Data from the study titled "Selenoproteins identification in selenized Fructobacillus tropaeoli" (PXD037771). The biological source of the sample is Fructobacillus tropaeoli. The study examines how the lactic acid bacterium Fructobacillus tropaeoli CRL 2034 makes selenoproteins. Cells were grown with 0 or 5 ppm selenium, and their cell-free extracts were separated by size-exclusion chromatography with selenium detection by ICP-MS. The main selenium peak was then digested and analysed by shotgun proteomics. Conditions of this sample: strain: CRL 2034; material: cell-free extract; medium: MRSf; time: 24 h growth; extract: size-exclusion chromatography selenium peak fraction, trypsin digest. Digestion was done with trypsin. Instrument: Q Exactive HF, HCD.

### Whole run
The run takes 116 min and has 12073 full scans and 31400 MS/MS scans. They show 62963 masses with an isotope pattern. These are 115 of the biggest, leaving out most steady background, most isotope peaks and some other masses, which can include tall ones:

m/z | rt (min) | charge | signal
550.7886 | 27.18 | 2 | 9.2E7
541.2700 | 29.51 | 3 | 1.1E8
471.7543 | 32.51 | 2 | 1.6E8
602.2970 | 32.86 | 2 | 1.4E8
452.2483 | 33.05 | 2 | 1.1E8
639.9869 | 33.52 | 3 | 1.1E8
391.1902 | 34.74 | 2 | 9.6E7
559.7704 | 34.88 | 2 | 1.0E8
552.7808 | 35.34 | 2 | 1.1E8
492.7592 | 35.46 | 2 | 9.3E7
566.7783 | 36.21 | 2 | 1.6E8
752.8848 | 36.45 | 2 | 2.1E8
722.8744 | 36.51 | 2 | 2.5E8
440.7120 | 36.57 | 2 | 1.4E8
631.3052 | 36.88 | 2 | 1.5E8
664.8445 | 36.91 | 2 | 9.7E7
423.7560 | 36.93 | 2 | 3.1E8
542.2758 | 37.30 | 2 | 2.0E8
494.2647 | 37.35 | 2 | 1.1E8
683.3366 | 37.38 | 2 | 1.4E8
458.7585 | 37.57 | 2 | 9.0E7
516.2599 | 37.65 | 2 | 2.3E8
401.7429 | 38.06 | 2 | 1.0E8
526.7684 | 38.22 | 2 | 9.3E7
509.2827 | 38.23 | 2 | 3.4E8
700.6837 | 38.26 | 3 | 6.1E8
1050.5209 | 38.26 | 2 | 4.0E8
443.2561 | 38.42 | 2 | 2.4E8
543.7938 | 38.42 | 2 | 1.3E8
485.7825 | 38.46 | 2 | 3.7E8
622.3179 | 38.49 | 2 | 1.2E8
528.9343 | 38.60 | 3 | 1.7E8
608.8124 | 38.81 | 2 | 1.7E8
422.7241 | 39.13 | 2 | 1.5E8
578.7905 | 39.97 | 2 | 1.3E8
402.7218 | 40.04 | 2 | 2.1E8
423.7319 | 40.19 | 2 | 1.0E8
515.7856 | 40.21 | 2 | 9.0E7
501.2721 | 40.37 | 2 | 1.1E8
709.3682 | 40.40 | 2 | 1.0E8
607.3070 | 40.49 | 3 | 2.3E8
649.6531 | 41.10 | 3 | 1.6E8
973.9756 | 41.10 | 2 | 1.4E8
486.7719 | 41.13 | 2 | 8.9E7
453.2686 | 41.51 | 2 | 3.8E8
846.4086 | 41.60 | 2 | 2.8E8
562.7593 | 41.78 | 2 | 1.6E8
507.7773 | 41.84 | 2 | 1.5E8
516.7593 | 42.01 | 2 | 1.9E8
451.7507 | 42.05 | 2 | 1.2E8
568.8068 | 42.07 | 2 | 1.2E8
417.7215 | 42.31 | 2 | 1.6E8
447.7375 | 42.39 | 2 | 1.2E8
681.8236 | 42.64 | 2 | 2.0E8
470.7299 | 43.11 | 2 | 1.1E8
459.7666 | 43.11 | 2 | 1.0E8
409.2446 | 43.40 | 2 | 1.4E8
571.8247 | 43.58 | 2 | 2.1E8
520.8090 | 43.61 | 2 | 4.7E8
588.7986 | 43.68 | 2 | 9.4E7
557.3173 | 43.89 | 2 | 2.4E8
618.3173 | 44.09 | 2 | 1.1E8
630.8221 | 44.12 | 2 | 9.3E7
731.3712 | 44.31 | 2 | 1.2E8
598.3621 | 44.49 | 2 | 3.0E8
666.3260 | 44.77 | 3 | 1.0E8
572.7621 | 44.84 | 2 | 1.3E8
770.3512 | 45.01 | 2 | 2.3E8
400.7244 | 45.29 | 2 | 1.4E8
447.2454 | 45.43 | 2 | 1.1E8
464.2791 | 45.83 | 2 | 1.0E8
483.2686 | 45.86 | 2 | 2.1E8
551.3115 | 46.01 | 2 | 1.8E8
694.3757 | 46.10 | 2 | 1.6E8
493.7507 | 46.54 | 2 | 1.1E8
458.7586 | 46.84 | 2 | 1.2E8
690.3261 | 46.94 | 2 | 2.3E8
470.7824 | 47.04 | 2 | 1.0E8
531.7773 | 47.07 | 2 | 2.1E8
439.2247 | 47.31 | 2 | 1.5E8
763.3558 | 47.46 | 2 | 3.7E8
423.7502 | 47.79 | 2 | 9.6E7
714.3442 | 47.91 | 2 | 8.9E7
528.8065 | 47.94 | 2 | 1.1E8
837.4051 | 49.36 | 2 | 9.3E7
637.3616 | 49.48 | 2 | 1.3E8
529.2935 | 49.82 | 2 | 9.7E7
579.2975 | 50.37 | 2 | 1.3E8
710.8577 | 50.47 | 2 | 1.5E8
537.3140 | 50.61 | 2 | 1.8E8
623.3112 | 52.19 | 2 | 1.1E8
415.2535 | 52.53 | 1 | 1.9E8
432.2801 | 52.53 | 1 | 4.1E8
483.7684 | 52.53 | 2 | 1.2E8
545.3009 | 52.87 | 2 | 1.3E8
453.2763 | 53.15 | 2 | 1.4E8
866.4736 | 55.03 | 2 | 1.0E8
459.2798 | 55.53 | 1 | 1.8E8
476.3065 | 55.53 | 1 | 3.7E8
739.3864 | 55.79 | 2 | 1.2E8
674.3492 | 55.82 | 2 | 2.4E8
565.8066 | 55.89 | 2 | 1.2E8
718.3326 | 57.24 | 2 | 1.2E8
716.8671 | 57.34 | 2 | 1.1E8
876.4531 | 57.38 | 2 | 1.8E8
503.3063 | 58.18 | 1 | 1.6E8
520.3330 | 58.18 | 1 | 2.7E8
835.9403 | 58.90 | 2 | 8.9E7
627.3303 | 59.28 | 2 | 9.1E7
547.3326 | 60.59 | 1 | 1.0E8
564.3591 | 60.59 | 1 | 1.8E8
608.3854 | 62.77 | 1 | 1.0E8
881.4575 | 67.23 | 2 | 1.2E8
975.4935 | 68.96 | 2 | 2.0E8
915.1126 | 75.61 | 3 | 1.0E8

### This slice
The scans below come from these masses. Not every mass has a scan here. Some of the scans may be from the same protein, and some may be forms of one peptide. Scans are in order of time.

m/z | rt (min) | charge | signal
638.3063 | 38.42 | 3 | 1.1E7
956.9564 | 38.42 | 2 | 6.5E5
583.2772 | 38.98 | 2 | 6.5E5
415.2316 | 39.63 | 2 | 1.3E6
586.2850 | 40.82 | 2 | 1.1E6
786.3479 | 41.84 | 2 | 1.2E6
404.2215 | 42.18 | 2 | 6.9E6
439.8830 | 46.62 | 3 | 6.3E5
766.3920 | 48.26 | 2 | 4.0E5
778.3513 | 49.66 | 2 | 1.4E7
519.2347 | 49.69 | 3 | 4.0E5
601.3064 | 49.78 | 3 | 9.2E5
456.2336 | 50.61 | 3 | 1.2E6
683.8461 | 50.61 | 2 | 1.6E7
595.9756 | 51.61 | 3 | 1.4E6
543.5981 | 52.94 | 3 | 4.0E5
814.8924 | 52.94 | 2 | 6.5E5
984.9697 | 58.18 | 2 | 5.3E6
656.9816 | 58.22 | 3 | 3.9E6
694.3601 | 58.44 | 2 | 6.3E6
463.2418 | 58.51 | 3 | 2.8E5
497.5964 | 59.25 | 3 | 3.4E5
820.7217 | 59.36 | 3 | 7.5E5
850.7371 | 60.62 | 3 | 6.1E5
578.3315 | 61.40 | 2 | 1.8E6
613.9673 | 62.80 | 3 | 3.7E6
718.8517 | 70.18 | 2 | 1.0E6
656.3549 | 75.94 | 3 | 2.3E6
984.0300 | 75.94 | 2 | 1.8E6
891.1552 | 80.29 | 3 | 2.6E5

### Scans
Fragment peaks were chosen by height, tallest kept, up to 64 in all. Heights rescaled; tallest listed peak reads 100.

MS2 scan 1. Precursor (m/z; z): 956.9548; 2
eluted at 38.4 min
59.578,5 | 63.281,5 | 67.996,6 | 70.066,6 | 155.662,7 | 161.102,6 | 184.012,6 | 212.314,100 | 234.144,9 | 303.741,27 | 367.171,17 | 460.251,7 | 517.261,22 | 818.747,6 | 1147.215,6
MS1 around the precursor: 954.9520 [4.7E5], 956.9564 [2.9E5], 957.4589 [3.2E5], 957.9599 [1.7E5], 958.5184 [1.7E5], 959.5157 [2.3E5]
First choice: TAGHIAYNQEPDVPADSK
Certainty: 60%
Lower-ranked matches: something else (40%)
Assigned peaks: 70.066 -> Imm-P, 234.144 -> y2+, 367.171 -> b4+, 517.261 -> y5+

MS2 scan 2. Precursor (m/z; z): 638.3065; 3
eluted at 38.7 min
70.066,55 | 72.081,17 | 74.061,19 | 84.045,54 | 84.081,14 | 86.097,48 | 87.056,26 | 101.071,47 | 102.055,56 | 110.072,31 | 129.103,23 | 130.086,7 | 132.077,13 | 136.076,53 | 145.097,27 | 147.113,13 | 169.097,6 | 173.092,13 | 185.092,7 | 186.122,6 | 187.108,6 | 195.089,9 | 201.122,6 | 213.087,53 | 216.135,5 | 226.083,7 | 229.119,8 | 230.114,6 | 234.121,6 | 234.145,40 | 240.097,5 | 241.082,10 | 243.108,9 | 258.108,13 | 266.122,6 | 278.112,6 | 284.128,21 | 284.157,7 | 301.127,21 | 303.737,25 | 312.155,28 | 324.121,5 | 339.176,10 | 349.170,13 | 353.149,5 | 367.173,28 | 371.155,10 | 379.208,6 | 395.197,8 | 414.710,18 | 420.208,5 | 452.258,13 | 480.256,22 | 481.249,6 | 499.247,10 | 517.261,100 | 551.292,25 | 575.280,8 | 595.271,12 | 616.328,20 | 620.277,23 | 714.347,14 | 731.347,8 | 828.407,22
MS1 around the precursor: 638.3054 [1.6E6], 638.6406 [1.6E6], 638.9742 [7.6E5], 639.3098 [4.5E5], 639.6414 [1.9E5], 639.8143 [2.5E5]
First choice: TAGHIAYNQEPDVPADSK
Certainty: 99%
Assigned peaks: 70.066 -> Imm-P, 72.081 -> Imm-V, 74.061 -> y1++, 84.045 -> Imm-E-H2O, 84.081 -> Imm-K-NH3, 86.097 -> Imm-L/I, 87.056 -> Imm-N, 101.071 -> Imm-Q, 102.055 -> Imm-E, 110.072 -> Imm-H, 129.103 -> y1-H2O+, 130.086 -> y1-NH3+, 136.076 -> Imm-Y, 145.097 -> a2+, 147.113 -> y1+, 169.097 -> internal-PA, 173.092 -> b2+, 185.092 -> internal-PD-CO, 195.089 -> internal-GH, 213.087 -> internal-PD, 216.135 -> y2-H2O+, 230.114 -> b3+, 234.145 -> y2+, 240.097 -> internal-QE-H2O, 243.108 -> internal-NQ, 258.108 -> internal-QE, 278.112 -> internal-YN, 312.155 -> internal-PDV, 339.176 -> a4+, 349.170 -> y3+, 367.173 -> b4+, 371.155 -> internal-PADS, 379.208 -> internal-AGHI, 414.710 -> b8++, 420.208 -> y4+, 452.258 -> a5+, 480.256 -> b5+, 499.247 -> y5-H2O+, 517.261 -> y5+, 551.292 -> b6+, 595.271 -> internal-PDVPAD, 616.328 -> y6+, 714.347 -> b7+, 731.347 -> y7+, 828.407 -> b8+

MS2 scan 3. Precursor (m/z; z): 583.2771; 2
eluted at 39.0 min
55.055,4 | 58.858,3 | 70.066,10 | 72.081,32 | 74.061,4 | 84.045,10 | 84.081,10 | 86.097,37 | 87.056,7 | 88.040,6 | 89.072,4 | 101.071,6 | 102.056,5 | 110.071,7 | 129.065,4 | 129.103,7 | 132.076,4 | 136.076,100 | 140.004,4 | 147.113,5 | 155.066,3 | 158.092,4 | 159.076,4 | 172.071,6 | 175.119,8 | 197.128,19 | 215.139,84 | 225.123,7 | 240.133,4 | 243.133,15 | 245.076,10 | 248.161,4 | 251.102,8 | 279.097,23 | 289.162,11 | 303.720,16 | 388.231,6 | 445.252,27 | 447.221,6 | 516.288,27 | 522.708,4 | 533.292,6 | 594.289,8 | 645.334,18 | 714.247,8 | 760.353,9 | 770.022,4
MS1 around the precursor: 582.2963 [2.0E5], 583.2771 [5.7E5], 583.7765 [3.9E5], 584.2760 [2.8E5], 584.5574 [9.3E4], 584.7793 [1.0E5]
First choice: EIYDEAGVNR
Certainty: 99%
Assigned peaks: 72.081 -> Imm-V, 84.045 -> Imm-E-H2O, 86.097 -> Imm-L/I, 87.056 -> Imm-N, 88.040 -> Imm-D, 101.071 -> internal-AG-CO, 102.056 -> a1+, 129.065 -> internal-AG, 136.076 -> Imm-Y, 158.092 -> y1-NH3+, 175.119 -> y1+, 215.139 -> a2+, 225.123 -> b2-H2O+, 243.133 -> b2+, 245.076 -> internal-DE, 251.102 -> internal-YD-CO, 279.097 -> internal-YD, 289.162 -> y2+, 388.231 -> y3+, 445.252 -> y4+, 516.288 -> y5+, 645.334 -> y6+, 760.353 -> y7+

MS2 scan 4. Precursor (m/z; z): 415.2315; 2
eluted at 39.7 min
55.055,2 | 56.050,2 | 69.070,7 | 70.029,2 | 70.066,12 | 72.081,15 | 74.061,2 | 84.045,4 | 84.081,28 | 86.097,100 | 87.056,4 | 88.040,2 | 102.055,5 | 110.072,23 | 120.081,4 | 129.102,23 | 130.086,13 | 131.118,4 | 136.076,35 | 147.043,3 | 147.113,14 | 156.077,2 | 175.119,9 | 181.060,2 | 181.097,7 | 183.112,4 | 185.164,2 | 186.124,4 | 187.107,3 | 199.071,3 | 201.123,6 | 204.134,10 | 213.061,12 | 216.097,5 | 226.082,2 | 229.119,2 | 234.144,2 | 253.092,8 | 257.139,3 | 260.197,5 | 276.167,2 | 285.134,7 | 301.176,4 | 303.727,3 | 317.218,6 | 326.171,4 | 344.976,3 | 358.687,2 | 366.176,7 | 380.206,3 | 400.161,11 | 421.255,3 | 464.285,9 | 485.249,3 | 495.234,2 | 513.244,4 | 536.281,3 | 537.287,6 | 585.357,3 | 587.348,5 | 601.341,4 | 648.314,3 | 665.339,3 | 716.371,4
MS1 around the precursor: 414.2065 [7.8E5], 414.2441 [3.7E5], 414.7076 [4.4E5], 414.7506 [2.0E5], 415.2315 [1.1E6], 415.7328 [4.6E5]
First choice: IDHFLGK
Certainty: 99%
Assigned peaks: 84.081 -> Imm-K-NH3, 86.097 -> Imm-L/I, 88.040 -> Imm-D, 110.072 -> Imm-H, 120.081 -> Imm-F, 129.102 -> y1-H2O+, 130.086 -> y1-NH3+, 147.113 -> y1+, 186.124 -> y2-H2O+, 187.107 -> y2-NH3+, 201.123 -> a2+, 204.134 -> y2+, 229.119 -> b2+, 253.092 -> internal-DH, 257.139 -> internal-HF-CO, 285.134 -> internal-HF, 301.176 -> y5++, 317.218 -> y3+, 358.687 -> y6++, 366.176 -> b3+, 400.161 -> internal-DHF, 464.285 -> y4+, 485.249 -> a4+, 495.234 -> b4-H2O+, 513.244 -> b4+, 601.341 -> y5+, 665.339 -> b6-H2O+, 716.371 -> y6+

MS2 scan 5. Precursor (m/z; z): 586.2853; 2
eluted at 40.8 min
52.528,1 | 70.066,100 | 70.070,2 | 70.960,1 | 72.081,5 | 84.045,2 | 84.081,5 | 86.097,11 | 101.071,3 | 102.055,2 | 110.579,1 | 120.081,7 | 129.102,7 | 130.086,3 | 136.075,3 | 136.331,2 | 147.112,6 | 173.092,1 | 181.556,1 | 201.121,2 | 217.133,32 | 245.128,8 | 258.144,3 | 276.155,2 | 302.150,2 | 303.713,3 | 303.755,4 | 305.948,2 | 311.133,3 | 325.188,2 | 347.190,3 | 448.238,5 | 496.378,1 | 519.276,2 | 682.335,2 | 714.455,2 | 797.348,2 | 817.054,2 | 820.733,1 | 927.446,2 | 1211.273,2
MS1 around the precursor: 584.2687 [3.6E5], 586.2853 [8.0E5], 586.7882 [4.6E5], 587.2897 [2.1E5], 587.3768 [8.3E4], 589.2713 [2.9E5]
First choice: PFGTSYATAEK
Certainty: 99%
Assigned peaks: 70.066 -> Imm-P, 84.045 -> Imm-E-H2O, 84.081 -> Imm-K-NH3, 102.055 -> Imm-E, 120.081 -> Imm-F, 129.102 -> y1-H2O+, 130.086 -> y1-NH3+, 136.075 -> Imm-Y, 147.112 -> y1+, 173.092 -> internal-AT, 217.133 -> a2+, 245.128 -> b2+, 258.144 -> y2-H2O+, 276.155 -> y2+, 302.150 -> b3+, 347.190 -> y3+, 448.238 -> y4+, 519.276 -> y5+, 682.335 -> y6+, 927.446 -> y9+

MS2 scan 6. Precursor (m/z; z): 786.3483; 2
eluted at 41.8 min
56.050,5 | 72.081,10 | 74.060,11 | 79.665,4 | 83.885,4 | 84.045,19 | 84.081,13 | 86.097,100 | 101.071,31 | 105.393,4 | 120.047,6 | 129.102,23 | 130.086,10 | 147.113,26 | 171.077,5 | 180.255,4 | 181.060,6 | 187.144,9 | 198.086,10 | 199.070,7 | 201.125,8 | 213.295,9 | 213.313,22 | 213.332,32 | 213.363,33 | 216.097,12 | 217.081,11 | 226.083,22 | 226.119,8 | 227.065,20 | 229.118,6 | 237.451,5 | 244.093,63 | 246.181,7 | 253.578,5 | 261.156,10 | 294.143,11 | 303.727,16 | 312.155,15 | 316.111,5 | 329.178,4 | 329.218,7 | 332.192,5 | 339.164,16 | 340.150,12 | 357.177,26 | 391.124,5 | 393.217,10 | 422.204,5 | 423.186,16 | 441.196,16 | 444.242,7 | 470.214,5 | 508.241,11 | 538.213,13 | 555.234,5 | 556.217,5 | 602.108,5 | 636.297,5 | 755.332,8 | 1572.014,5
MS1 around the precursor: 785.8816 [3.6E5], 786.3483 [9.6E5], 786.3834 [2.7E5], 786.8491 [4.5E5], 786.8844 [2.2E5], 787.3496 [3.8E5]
First choice: QDLTDAEYQDM[Oxidation]VK
Certainty: 99%
Assigned peaks: 72.081 -> Imm-V, 74.060 -> Imm-T, 84.045 -> Imm-E-H2O, 84.081 -> Imm-K-NH3, 86.097 -> Imm-L/I, 101.071 -> a1+, 129.102 -> y1-H2O+, 130.086 -> y1-NH3+, 147.113 -> y1+, 199.070 -> internal-TD-H2O, 201.125 -> internal-DL-CO, 216.097 -> a2+, 217.081 -> internal-TD, 226.083 -> b2-H2O+, 227.065 -> b2-NH3+, 229.118 -> internal-DL, 244.093 -> b2+, 246.181 -> y2+, 316.111 -> internal-DAE, 329.178 -> a3+, 329.218 -> y3-CH4SO+, 339.164 -> b3-H2O+, 340.150 -> b3-NH3+, 357.177 -> b3+, 393.217 -> y3+, 441.196 -> b4-NH3+, 444.242 -> y4-CH4SO+, 508.241 -> y4+, 636.297 -> y5+

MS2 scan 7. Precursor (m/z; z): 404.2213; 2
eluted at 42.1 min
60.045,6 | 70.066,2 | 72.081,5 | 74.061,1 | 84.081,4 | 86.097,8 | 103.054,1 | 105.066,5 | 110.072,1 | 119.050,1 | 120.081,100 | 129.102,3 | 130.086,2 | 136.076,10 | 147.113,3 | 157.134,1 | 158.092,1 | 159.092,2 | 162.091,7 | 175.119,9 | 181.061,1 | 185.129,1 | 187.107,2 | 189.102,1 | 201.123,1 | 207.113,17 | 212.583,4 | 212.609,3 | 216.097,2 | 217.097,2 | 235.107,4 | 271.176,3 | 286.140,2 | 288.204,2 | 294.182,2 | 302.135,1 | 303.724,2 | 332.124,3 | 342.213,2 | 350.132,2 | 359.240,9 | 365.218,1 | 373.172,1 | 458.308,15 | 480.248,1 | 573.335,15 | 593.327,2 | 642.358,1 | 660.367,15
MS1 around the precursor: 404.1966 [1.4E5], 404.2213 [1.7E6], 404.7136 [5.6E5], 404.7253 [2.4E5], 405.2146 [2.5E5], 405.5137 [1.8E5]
First choice: FSDVAIR
Certainty: 99%
Assigned peaks: 60.045 -> Imm-S, 72.081 -> Imm-V, 86.097 -> Imm-L/I, 120.081 -> Imm-F, 157.134 -> internal-AI-CO, 158.092 -> y1-NH3+, 175.119 -> y1+, 185.129 -> internal-AI, 207.113 -> a2+, 217.097 -> b2-H2O+, 235.107 -> b2+, 271.176 -> y2-NH3+, 286.140 -> internal-DVA, 288.204 -> y2+, 302.135 -> internal-SDV, 332.124 -> b3-H2O+, 342.213 -> y3-NH3+, 350.132 -> b3+, 359.240 -> y3+, 373.172 -> internal-SDVA, 458.308 -> y4+, 573.335 -> y5+, 642.358 -> y6-H2O+, 660.367 -> y6+

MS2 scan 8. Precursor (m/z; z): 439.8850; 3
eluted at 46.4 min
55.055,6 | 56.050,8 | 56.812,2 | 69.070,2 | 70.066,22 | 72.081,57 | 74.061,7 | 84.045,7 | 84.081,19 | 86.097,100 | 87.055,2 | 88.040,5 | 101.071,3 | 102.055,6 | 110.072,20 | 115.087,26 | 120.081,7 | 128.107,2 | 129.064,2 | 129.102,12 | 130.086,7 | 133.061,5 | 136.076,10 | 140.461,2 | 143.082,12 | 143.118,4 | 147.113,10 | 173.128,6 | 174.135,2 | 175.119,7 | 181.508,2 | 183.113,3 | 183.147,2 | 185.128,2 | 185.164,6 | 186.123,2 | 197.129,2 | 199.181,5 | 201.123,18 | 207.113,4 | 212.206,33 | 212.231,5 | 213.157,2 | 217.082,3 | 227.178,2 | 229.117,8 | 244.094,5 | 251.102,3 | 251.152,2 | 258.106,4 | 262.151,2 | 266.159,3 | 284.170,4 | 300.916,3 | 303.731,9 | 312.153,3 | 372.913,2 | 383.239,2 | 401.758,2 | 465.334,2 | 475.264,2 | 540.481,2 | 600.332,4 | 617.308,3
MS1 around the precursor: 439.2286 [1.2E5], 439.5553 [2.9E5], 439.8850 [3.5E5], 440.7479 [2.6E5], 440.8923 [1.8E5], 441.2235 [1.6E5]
First choice: TYDSLPIYSMK
Certainty: 50%
Lower-ranked matches: something else (50%)
Assigned peaks: 70.066 -> Imm-P, 74.061 -> y1++, 84.081 -> Imm-K-NH3, 86.097 -> Imm-L/I, 88.040 -> Imm-D, 129.102 -> y1-H2O+, 130.086 -> y1-NH3+, 136.076 -> Imm-Y, 147.113 -> y1+

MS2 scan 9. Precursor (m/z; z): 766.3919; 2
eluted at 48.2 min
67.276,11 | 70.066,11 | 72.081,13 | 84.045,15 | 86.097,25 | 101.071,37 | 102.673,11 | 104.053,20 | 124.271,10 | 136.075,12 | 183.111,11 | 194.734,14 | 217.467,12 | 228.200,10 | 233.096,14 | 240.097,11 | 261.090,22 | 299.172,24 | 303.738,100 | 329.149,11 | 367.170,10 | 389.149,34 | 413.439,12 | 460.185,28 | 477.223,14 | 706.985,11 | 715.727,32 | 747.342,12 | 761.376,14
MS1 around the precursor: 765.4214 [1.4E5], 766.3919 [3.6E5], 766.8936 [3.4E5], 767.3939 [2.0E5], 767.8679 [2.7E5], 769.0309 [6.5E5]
First choice: MEQAVVLGQVDNTK
Certainty: 90%
Assigned peaks: 72.081 -> Imm-V, 84.045 -> Imm-E-H2O, 86.097 -> Imm-L/I, 101.071 -> Imm-Q, 104.053 -> Imm-M, 233.096 -> a2+, 261.090 -> b2+, 299.172 -> internal-QAV, 389.149 -> b3+, 460.185 -> b4+, 477.223 -> y4+, 761.376 -> y7+

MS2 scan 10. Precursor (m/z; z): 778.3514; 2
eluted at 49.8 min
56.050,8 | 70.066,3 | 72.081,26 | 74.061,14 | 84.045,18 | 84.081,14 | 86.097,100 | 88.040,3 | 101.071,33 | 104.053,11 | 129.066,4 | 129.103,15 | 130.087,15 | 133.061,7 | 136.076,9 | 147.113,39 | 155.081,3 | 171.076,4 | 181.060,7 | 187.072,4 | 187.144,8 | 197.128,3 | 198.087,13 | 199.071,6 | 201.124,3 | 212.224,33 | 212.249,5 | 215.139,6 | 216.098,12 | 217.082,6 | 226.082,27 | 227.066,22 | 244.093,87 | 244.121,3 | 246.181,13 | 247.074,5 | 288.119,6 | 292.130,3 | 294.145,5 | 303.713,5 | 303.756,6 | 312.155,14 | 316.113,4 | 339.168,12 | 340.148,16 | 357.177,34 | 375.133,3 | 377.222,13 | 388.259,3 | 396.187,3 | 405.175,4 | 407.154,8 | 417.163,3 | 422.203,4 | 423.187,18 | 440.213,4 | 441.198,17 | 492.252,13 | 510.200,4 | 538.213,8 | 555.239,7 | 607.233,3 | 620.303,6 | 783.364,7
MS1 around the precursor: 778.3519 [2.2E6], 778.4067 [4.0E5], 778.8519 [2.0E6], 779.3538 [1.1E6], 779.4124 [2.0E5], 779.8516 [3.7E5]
Against scan 6, this peptide measures about 15.99 Da lighter. Recurring here: that scan's b2+, b3+, y1+ and y2+. Moved by the same mass: scan 6's y3+ to 377.222, y4+ to 492.252, y5+ to 620.303.
First choice: QDLTDAEYQDMVK
Certainty: 99%
Assigned peaks: 72.081 -> Imm-V, 74.061 -> Imm-T, 84.045 -> Imm-E-H2O, 84.081 -> Imm-K-NH3, 86.097 -> Imm-L/I, 88.040 -> Imm-D, 101.071 -> a1+, 104.053 -> Imm-M, 129.103 -> y1-H2O+, 130.087 -> y1-NH3+, 136.076 -> Imm-Y, 147.113 -> y1+, 187.072 -> internal-DA, 187.144 -> internal-LT-CO, 197.128 -> internal-LT-H2O, 199.071 -> internal-TD-H2O, 215.139 -> internal-LT, 216.098 -> a2+, 217.082 -> internal-TD, 226.082 -> b2-H2O+, 227.066 -> b2-NH3+, 244.093 -> b2+, 246.181 -> y2+, 247.074 -> internal-DM, 288.119 -> internal-TDA, 292.130 -> internal-YQ, 316.113 -> internal-DAE, 339.168 -> b3-H2O+, 340.148 -> b3-NH3+, 357.177 -> b3+, 375.133 -> internal-QDM, 377.222 -> y3+, 407.154 -> internal-YQD, 417.163 -> internal-TDAE, 440.213 -> b4-H2O+, 441.198 -> b4-NH3+, 492.252 -> y4+, 555.239 -> b5-H2O+, 620.303 -> y5+, 783.364 -> y6+

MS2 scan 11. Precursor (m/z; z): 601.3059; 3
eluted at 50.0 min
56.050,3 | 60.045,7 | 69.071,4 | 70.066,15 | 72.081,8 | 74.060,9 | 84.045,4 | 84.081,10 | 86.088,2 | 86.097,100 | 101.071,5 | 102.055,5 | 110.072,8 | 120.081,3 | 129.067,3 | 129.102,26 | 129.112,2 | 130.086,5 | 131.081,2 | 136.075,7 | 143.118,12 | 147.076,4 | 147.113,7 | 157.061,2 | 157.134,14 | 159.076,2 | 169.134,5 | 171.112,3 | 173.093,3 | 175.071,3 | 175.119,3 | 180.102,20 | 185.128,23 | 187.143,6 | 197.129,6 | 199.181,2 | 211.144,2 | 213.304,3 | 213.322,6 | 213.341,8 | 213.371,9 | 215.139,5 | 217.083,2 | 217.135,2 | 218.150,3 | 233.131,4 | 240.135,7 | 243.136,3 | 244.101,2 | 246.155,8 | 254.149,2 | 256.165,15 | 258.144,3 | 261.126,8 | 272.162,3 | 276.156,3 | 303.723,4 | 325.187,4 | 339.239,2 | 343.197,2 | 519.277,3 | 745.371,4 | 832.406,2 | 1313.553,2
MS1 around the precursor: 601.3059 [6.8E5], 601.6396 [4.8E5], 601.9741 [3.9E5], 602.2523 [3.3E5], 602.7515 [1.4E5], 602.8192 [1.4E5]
Against scan 5, the neutral mass is about 630.34 Da heavier. Shared peaks include that scan's y1+, y2+ and y5+.
First choice: IM[Oxidation]IEKPFGTSYATAEK
Certainty: 90%
Assigned peaks: 60.045 -> Imm-S, 70.066 -> Imm-P, 74.060 -> y1++, 84.045 -> Imm-E-H2O, 84.081 -> Imm-K-NH3, 86.097 -> Imm-L/I, 102.055 -> Imm-E, 120.081 -> Imm-F, 129.102 -> y1-H2O+, 130.086 -> y1-NH3+, 136.075 -> Imm-Y, 147.113 -> y1+, 197.129 -> b2-CH4SO+, 233.131 -> a2+, 258.144 -> y2-H2O+, 261.126 -> b2+, 276.156 -> y2+, 519.277 -> y5+

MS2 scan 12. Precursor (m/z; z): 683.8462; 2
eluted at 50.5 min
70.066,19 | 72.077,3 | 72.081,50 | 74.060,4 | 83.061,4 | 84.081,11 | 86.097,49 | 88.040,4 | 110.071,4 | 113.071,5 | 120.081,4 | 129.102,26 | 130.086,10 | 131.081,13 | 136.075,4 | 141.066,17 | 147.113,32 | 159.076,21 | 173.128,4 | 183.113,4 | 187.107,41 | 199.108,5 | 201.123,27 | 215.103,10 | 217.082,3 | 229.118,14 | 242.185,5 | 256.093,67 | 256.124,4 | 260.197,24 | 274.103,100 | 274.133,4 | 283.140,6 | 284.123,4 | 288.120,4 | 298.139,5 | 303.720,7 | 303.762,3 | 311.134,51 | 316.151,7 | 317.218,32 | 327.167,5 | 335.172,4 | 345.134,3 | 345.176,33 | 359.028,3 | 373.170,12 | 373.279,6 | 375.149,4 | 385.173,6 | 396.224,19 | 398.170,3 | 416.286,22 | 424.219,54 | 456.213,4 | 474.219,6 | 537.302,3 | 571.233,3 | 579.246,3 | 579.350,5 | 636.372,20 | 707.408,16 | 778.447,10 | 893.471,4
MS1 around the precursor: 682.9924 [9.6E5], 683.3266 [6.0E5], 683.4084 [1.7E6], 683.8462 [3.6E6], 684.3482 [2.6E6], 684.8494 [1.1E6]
First choice: ASDVTDAAGYVGLK
Certainty: 99%
Assigned peaks: 72.081 -> Imm-V, 74.060 -> Imm-T, 84.081 -> Imm-K-NH3, 86.097 -> Imm-L/I, 88.040 -> Imm-D, 129.102 -> y1-H2O+, 130.086 -> y1-NH3+, 131.081 -> a2+, 136.075 -> Imm-Y, 141.066 -> b2-H2O+, 147.113 -> y1+, 159.076 -> b2+, 173.128 -> internal-VT-CO, 183.113 -> internal-VT-H2O, 187.107 -> internal-DV-CO, 201.123 -> internal-VT, 215.103 -> internal-DV, 217.082 -> internal-TD, 242.185 -> y2-H2O+, 256.093 -> b3-H2O+, 260.197 -> y2+, 274.103 -> b3+, 288.120 -> internal-TDA, 298.139 -> internal-DVT-H2O, 316.151 -> internal-DVT, 317.218 -> y3+, 345.176 -> a4+, 373.170 -> b4+, 416.286 -> y4+, 456.213 -> b5-H2O+, 474.219 -> b5+, 571.233 -> b6-H2O+, 579.350 -> y5+, 636.372 -> y6+, 707.408 -> y7+, 778.447 -> y8+, 893.471 -> y9+

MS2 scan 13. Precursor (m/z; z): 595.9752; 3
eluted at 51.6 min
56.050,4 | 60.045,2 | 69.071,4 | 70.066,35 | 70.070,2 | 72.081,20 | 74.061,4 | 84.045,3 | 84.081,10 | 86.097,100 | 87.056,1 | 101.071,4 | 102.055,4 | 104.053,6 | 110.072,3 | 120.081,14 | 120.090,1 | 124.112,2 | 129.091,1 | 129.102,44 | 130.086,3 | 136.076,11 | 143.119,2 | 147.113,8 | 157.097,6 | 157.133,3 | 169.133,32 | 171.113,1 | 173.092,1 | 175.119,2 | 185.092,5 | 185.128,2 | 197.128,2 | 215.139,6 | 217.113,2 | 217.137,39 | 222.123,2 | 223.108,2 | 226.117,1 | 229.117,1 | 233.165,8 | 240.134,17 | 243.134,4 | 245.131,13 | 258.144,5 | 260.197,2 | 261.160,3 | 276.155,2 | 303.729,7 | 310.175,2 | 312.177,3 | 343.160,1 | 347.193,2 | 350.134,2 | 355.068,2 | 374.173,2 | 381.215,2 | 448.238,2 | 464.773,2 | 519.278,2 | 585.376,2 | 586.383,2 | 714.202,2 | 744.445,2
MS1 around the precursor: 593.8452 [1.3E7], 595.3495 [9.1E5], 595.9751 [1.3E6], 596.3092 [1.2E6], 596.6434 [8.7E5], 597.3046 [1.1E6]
Relative to scan 11, the neutral mass is about 15.99 Da lighter. The peaks in common include scan 11's y1+, y1++, y2+ and y5+. Moved by the same mass: that scan's b2+ to 245.131.
First choice: IMIEKPFGTSYATAEK
Certainty: 90%
Assigned peaks: 60.045 -> Imm-S, 70.066 -> Imm-P, 74.061 -> y1++, 84.045 -> Imm-E-H2O, 84.081 -> Imm-K-NH3, 86.097 -> Imm-L/I, 102.055 -> Imm-E, 104.053 -> Imm-M, 120.081 -> Imm-F, 129.102 -> y1-H2O+, 130.086 -> y1-NH3+, 136.076 -> Imm-Y, 147.113 -> y1+, 173.092 -> internal-AT, 215.139 -> internal-IE-CO, 217.137 -> a2+, 243.134 -> internal-IE, 245.131 -> b2+, 258.144 -> y2-H2O+, 276.155 -> y2+, 347.193 -> y3+, 374.173 -> internal-MIE, 448.238 -> y4+, 519.278 -> y5+

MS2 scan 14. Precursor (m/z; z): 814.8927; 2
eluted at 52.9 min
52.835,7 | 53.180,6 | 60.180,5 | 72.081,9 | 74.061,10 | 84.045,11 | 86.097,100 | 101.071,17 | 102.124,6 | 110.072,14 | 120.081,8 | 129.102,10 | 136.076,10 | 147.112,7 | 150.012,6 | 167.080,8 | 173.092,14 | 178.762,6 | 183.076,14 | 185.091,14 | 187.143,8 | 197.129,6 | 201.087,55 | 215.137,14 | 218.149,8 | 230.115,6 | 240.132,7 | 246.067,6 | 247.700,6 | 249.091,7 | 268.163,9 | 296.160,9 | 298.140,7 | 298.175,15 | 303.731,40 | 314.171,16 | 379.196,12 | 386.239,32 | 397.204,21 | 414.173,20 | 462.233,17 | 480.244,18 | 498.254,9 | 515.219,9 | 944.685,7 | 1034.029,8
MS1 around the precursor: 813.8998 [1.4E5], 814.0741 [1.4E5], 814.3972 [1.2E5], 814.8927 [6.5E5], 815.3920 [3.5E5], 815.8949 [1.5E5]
First choice: EALTTLVEEQTHGNS
Certainty: 90%
Assigned peaks: 72.081 -> Imm-V, 74.061 -> Imm-T, 84.045 -> Imm-E-H2O, 86.097 -> Imm-L/I, 101.071 -> Imm-Q, 110.072 -> Imm-H, 173.092 -> a2+, 183.076 -> b2-H2O+, 201.087 -> b2+, 230.115 -> internal-QT, 296.160 -> b3-H2O+, 314.171 -> b3+, 397.204 -> b4-H2O+, 414.173 -> y4+, 498.254 -> b5-H2O+, 515.219 -> y5+

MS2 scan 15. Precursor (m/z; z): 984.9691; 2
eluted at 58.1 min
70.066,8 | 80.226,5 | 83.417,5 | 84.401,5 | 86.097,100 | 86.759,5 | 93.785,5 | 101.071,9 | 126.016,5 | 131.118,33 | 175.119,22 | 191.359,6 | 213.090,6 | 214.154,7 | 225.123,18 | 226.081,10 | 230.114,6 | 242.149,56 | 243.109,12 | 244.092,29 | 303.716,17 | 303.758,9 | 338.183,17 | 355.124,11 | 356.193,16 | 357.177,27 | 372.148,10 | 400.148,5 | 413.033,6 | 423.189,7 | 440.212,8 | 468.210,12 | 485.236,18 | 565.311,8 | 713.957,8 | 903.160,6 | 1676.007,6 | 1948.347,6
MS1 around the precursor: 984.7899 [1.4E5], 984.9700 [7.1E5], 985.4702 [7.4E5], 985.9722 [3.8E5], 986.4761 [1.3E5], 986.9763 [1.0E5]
First choice: LQNELTEAFNEDQVYR
Certainty: 90%
Assigned peaks: 86.097 -> Imm-L/I, 101.071 -> Imm-Q, 175.119 -> y1+, 214.154 -> a2+, 225.123 -> b2-NH3+, 226.081 -> internal-NE-H2O, 242.149 -> b2+, 243.109 -> internal-QN, 244.092 -> internal-NE, 338.183 -> y2+, 356.193 -> b3+, 357.177 -> internal-NEL, 468.210 -> b4-NH3+, 485.236 -> b4+, 565.311 -> y4+

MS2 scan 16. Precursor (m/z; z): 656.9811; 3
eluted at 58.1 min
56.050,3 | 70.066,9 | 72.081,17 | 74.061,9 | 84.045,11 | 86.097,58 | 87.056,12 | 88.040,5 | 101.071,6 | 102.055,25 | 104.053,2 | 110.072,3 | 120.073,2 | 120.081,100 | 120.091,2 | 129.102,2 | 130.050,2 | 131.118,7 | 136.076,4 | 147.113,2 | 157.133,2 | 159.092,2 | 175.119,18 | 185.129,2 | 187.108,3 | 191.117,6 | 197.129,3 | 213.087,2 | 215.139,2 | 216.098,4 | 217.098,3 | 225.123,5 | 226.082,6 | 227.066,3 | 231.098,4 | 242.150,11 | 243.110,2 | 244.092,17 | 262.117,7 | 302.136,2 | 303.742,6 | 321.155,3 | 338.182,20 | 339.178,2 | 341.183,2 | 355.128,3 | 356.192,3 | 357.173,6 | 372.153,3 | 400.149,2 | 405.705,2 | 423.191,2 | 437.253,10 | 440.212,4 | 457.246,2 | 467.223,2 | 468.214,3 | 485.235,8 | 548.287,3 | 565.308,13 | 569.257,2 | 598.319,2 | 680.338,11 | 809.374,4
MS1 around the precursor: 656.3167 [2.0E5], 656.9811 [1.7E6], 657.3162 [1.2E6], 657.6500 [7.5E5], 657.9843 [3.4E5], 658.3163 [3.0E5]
Same neutral mass as scan 15, at another charge and at about the same time. Shared peaks include that scan's b2+, b3+, b4+, y1+, y2+ and y4+.
First choice: LQNELTEAFNEDQVYR
Certainty: 99%
Assigned peaks: 72.081 -> Imm-V, 74.061 -> Imm-T, 84.045 -> Imm-E-H2O, 86.097 -> Imm-L/I, 87.056 -> Imm-N, 88.040 -> Imm-D, 101.071 -> Imm-Q, 102.055 -> Imm-E, 120.081 -> Imm-F, 136.076 -> Imm-Y, 175.119 -> y1+, 197.129 -> internal-LT-H2O, 213.087 -> internal-TE-H2O, 215.139 -> internal-LT, 216.098 -> internal-NE-CO, 225.123 -> b2-NH3+, 226.082 -> internal-NE-H2O, 231.098 -> internal-TE, 242.150 -> b2+, 243.110 -> internal-QN, 244.092 -> internal-NE, 262.117 -> internal-FN, 302.136 -> internal-TEA, 321.155 -> y2-NH3+, 338.182 -> y2+, 356.192 -> b3+, 372.153 -> internal-QNE, 437.253 -> y3+, 467.223 -> b4-H2O+, 468.214 -> b4-NH3+, 485.235 -> b4+, 548.287 -> y4-NH3+, 565.308 -> y4+, 598.319 -> b5+, 680.338 -> y5+, 809.374 -> y6+

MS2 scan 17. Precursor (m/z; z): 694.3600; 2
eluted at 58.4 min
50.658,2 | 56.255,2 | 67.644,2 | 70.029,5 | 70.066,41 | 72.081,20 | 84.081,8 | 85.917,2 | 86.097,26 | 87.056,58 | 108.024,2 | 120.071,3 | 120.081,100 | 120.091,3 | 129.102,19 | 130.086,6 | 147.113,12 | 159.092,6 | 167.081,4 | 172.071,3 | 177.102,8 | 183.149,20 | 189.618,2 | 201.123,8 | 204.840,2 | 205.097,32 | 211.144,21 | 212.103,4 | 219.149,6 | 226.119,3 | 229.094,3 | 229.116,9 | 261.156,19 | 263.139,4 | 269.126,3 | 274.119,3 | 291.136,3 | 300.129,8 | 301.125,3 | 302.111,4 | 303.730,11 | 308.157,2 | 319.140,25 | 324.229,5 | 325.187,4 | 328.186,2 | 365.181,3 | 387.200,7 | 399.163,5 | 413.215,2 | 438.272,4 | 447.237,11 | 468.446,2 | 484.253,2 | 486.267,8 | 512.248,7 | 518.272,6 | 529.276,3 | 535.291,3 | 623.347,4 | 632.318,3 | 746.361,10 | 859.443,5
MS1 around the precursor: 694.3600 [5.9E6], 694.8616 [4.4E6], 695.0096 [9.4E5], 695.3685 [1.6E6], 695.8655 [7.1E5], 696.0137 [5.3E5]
First choice: FGNPLINNAWNK
Certainty: 99%
Assigned peaks: 70.066 -> Imm-P, 84.081 -> Imm-K-NH3, 86.097 -> Imm-L/I, 87.056 -> Imm-N, 120.081 -> Imm-F, 129.102 -> y1-H2O+, 130.086 -> y1-NH3+, 147.113 -> y1+, 159.092 -> Imm-W, 172.071 -> internal-GN, 177.102 -> a2+, 183.149 -> internal-PL-CO, 205.097 -> b2+, 211.144 -> internal-PL, 212.103 -> internal-NP, 229.094 -> internal-NN, 261.156 -> y2+, 269.126 -> internal-GNP, 300.129 -> internal-NNA, 302.111 -> b3-NH3+, 319.140 -> b3+, 324.229 -> internal-PLI, 325.187 -> internal-NPL, 399.163 -> b4-NH3+, 413.215 -> internal-INNA, 438.272 -> internal-NPLI, 447.237 -> y3+, 512.248 -> b5-NH3+, 518.272 -> y4+, 529.276 -> b5+, 535.291 -> y9++, 623.347 -> internal-PLINNA, 632.318 -> y5+, 746.361 -> y6+, 859.443 -> y7+

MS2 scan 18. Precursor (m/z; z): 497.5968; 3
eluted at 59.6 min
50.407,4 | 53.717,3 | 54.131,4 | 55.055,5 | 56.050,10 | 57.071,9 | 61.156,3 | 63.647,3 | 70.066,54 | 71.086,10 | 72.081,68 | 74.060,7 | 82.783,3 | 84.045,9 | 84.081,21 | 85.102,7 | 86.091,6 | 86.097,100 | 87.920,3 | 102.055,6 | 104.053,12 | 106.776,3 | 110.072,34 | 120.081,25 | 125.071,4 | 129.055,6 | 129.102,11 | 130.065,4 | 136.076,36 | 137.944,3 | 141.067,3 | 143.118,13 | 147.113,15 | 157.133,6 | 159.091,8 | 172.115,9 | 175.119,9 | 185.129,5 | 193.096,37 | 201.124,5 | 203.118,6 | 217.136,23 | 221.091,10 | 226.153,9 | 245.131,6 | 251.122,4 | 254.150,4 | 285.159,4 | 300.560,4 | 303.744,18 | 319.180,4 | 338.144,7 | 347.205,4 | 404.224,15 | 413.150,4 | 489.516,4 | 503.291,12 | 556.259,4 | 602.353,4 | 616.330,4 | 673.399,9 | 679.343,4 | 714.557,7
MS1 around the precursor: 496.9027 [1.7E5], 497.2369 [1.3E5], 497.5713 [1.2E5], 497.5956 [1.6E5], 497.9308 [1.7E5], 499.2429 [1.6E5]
First choice: GYLAEHFAVVGTAR
Certainty: 99%
Assigned peaks: 72.081 -> Imm-V, 74.060 -> Imm-T, 84.045 -> Imm-E-H2O, 86.097 -> Imm-L/I, 102.055 -> Imm-E, 110.072 -> Imm-H, 120.081 -> Imm-F, 136.076 -> Imm-Y, 157.133 -> internal-LA-CO, 175.119 -> y1+, 185.129 -> internal-LA, 193.096 -> a2+, 221.091 -> b2+, 338.144 -> internal-AEH, 347.205 -> y3+, 404.224 -> y4+, 503.291 -> y5+, 602.353 -> y6+, 673.399 -> y7+

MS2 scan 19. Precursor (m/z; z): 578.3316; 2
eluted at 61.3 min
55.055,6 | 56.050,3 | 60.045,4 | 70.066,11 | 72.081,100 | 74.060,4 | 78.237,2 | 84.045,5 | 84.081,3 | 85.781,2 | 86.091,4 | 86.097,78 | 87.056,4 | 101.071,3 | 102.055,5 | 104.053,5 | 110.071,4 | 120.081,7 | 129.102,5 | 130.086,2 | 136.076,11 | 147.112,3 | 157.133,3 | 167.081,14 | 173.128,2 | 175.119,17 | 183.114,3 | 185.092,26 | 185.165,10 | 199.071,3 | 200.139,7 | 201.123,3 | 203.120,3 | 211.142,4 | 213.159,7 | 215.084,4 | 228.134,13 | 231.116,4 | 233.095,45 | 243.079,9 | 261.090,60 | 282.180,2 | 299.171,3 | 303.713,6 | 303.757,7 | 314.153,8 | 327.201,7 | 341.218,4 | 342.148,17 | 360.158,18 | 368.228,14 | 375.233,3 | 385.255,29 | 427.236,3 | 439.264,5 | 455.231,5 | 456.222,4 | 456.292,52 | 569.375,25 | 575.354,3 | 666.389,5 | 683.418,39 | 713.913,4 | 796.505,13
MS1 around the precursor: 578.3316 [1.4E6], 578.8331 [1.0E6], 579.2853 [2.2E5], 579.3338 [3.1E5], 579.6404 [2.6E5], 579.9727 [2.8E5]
First choice: EMVLNIAPLR
Certainty: 99%
Assigned peaks: 70.066 -> Imm-P, 72.081 -> Imm-V, 84.045 -> Imm-E-H2O, 86.097 -> Imm-L/I, 87.056 -> Imm-N, 102.055 -> a1+, 104.053 -> Imm-M, 175.119 -> y1+, 185.165 -> internal-VL-CO, 200.139 -> internal-LN-CO, 203.120 -> internal-MV-CO, 211.142 -> internal-PL, 213.159 -> internal-VL, 228.134 -> internal-LN, 231.116 -> internal-MV, 233.095 -> a2+, 243.079 -> b2-H2O+, 261.090 -> b2+, 282.180 -> internal-IAP, 299.171 -> internal-NIA, 327.201 -> internal-VLN, 341.218 -> internal-LNI, 342.148 -> b3-H2O+, 360.158 -> b3+, 368.228 -> y3-NH3+, 385.255 -> y3+, 439.264 -> y4-NH3+, 455.231 -> b4-H2O+, 456.292 -> y4+, 569.375 -> y5+, 666.389 -> y6-NH3+, 683.418 -> y6+, 796.505 -> y7+

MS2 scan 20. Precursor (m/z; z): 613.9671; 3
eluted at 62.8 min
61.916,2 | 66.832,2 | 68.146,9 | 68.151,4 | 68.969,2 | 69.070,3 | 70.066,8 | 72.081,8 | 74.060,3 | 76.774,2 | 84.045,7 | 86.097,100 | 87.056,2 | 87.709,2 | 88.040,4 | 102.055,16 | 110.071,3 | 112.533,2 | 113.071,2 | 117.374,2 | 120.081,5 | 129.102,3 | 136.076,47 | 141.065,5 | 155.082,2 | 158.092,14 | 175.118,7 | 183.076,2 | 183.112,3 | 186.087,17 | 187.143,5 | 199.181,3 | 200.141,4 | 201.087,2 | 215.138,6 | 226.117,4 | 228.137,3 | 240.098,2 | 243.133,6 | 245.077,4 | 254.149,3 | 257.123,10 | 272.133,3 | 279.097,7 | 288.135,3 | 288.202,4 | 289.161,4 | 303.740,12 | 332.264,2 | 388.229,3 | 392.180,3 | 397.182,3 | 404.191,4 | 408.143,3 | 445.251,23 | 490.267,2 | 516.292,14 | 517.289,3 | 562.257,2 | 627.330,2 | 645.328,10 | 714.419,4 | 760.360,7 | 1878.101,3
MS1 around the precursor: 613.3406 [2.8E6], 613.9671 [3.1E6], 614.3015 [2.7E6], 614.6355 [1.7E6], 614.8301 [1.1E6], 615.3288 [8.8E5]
Relative to scan 3, the neutral mass is about 674.34 Da heavier. Recurring here: that scan's y1+, y2+, y3+, y4+, y6+ and y7+.
First choice: NAAFSALEIYDEAGVNR
Certainty: 99%
Assigned peaks: 72.081 -> Imm-V, 84.045 -> Imm-E-H2O, 86.097 -> Imm-L/I, 87.056 -> a1+, 88.040 -> Imm-D, 102.055 -> Imm-E, 120.081 -> Imm-F, 136.076 -> Imm-Y, 158.092 -> a2+, 175.118 -> y1+, 183.076 -> internal-EA-H2O, 186.087 -> b2+, 201.087 -> internal-EA, 215.138 -> internal-LE-CO, 240.098 -> b3-NH3+, 243.133 -> internal-LE, 245.077 -> internal-DE, 257.123 -> b3+, 272.133 -> y2-NH3+, 279.097 -> internal-YD, 289.161 -> y2+, 388.229 -> y3+, 392.180 -> internal-IYD, 404.191 -> b4+, 445.251 -> y4+, 562.257 -> b6+, 645.328 -> y6+, 760.360 -> y7+

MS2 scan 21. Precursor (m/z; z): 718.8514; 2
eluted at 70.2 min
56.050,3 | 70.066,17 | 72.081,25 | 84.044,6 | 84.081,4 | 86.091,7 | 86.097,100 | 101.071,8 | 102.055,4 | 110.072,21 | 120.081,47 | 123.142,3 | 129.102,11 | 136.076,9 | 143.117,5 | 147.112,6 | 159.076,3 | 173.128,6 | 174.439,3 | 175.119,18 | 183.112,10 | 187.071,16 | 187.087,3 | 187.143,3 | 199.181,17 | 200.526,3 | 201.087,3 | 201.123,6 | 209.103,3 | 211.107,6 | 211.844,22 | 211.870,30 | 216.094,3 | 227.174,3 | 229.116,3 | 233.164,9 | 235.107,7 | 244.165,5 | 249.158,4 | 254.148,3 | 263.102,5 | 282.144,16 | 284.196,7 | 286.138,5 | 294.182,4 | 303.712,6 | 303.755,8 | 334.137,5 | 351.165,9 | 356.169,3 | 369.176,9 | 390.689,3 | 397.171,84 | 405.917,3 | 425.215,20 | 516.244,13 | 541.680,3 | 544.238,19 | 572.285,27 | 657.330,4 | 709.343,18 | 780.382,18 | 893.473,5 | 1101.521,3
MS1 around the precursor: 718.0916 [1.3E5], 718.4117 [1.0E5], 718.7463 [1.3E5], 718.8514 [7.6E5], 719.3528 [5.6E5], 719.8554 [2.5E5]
First choice: [Gln->pyro-Glu]-QVADFIAHFSYR
Certainty: 99%
Assigned peaks: 72.081 -> Imm-V, 84.044 -> a1+, 86.097 -> Imm-L/I, 101.071 -> Imm-Q, 110.072 -> Imm-H, 120.081 -> Imm-F, 136.076 -> Imm-Y, 159.076 -> internal-AD-CO, 175.119 -> y1+, 183.112 -> a2+, 187.071 -> internal-AD, 209.103 -> internal-AH, 211.107 -> b2+, 235.107 -> internal-FS, 254.148 -> a3+, 263.102 -> internal-DF, 282.144 -> b3+, 286.138 -> internal-VAD, 356.169 -> internal-AHF, 369.176 -> a4+, 390.689 -> y6++, 397.171 -> b4+, 425.215 -> y3+, 516.244 -> a5+, 544.238 -> b5+, 572.285 -> y4+, 657.330 -> b6+, 709.343 -> y5+, 780.382 -> y6+, 893.473 -> y7+

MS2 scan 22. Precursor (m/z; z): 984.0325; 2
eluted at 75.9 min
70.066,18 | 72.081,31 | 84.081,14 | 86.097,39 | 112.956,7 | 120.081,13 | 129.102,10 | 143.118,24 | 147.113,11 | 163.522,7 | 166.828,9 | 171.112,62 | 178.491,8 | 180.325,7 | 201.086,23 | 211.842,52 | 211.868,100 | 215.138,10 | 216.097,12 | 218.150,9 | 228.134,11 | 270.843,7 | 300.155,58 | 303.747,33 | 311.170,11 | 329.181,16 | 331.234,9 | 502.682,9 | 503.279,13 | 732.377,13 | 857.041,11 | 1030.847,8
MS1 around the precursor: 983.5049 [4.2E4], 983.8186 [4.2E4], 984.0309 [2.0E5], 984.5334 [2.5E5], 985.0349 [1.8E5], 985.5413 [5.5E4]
First choice: VAELNTLVTFFGATGDLAK
Certainty: 90%
Assigned peaks: 72.081 -> Imm-V, 84.081 -> Imm-K-NH3, 86.097 -> Imm-L/I, 120.081 -> Imm-F, 129.102 -> y1-H2O+, 143.118 -> a2+, 147.113 -> y1+, 171.112 -> b2+, 201.086 -> internal-AE, 215.138 -> internal-TL, 216.097 -> internal-NT, 218.150 -> y2+, 228.134 -> internal-LN, 300.155 -> b3+, 311.170 -> internal-LNT-H2O, 329.181 -> internal-LNT, 331.234 -> y3+, 503.279 -> y5+, 732.377 -> y8+

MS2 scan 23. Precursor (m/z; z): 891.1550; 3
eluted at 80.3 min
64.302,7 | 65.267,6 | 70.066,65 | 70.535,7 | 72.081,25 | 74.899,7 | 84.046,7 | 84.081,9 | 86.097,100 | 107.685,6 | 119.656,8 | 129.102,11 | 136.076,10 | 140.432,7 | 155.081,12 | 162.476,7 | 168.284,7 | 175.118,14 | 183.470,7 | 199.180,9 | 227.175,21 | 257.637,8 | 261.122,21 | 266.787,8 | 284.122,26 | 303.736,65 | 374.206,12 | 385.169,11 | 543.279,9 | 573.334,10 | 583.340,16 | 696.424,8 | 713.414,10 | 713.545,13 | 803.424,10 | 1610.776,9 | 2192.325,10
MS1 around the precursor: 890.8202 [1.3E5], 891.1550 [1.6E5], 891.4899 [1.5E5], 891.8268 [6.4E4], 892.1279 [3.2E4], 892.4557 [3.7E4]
First choice: ILVEAGLLPYLPGETGLMTEADVLR picked at isotope +1
Certainty: 90%
Assigned peaks: 70.066 -> Imm-P, 72.081 -> Imm-V, 86.097 -> Imm-L/I, 136.076 -> Imm-Y, 155.081 -> internal-PG, 175.118 -> y1+, 199.180 -> a2+, 227.175 -> b2+, 261.122 -> internal-PY, 284.122 -> internal-PGE, 374.206 -> internal-LPY, 385.169 -> internal-PGET, 573.334 -> y5+, 583.340 -> b6+, 696.424 -> b7+, 803.424 -> y7+

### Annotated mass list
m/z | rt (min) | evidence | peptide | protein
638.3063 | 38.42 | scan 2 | TAGHIAYNQEPDVPADSK | zwf
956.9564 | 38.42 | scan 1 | TAGHIAYNQEPDVPADSK (uncertain) | zwf, if the peptide is right
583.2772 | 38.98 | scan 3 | EIYDEAGVNR | zwf
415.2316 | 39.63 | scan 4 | IDHFLGK | zwf
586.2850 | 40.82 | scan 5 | PFGTSYATAEK | zwf
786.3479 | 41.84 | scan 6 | QDLTDAEYQDM[Oxidation]VK | zwf
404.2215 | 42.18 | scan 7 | FSDVAIR | zwf
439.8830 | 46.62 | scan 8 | TYDSLPIYSMK (only a guess) | cca, if the peptide is right
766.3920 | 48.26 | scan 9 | MEQAVVLGQVDNTK | cca
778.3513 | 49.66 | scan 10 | QDLTDAEYQDMVK | zwf
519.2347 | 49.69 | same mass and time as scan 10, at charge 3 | QDLTDAEYQDMVK | zwf
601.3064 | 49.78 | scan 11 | IM[Oxidation]IEKPFGTSYATAEK | zwf
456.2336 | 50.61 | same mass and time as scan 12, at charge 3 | ASDVTDAAGYVGLK | zwf
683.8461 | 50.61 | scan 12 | ASDVTDAAGYVGLK | zwf
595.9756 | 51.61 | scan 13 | IMIEKPFGTSYATAEK | zwf
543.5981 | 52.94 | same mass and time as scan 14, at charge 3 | EALTTLVEEQTHGNS | cca
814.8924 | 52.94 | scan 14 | EALTTLVEEQTHGNS | cca
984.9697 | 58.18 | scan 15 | LQNELTEAFNEDQVYR | zwf
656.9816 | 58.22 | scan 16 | LQNELTEAFNEDQVYR | zwf
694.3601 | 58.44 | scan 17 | FGNPLINNAWNK | zwf
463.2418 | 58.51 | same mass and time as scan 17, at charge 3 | FGNPLINNAWNK | zwf
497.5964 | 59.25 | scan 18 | GYLAEHFAVVGTAR | zwf
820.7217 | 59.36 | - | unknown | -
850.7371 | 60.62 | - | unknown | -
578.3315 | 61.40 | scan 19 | EMVLNIAPLR | zwf
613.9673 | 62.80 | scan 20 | NAAFSALEIYDEAGVNR | zwf
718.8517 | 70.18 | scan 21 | [Gln->pyro-Glu]-QVADFIAHFSYR | zwf
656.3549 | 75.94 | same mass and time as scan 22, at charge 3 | VAELNTLVTFFGATGDLAK | zwf
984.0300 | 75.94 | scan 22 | VAELNTLVTFFGATGDLAK | zwf
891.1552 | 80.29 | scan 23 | ILVEAGLLPYLPGETGLMTEADVLR picked at isotope +1 | cca

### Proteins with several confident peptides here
- Scans 2, 3, 4, 5, 6, 7, 10, 11, 12, 13, 15, 16, 17, 18, 19, 20, 21 and 22: 15 peptides of Glucose-6-phosphate 1-dehydrogenase (zwf, A0ABN9YYD4). These scans cover residues 2-20, 34-60, 71-96, 144-204, 256-262, 266-282 and 294-311 of its 486 residues. Scan 1 may belong here too.
- Scans 9, 14 and 23: 3 peptides of CCA-adding enzyme (cca, A0ABN9YUR3). These scans cover residues 219-243 and 377-405 of its 405 residues. Scan 8 may belong here too.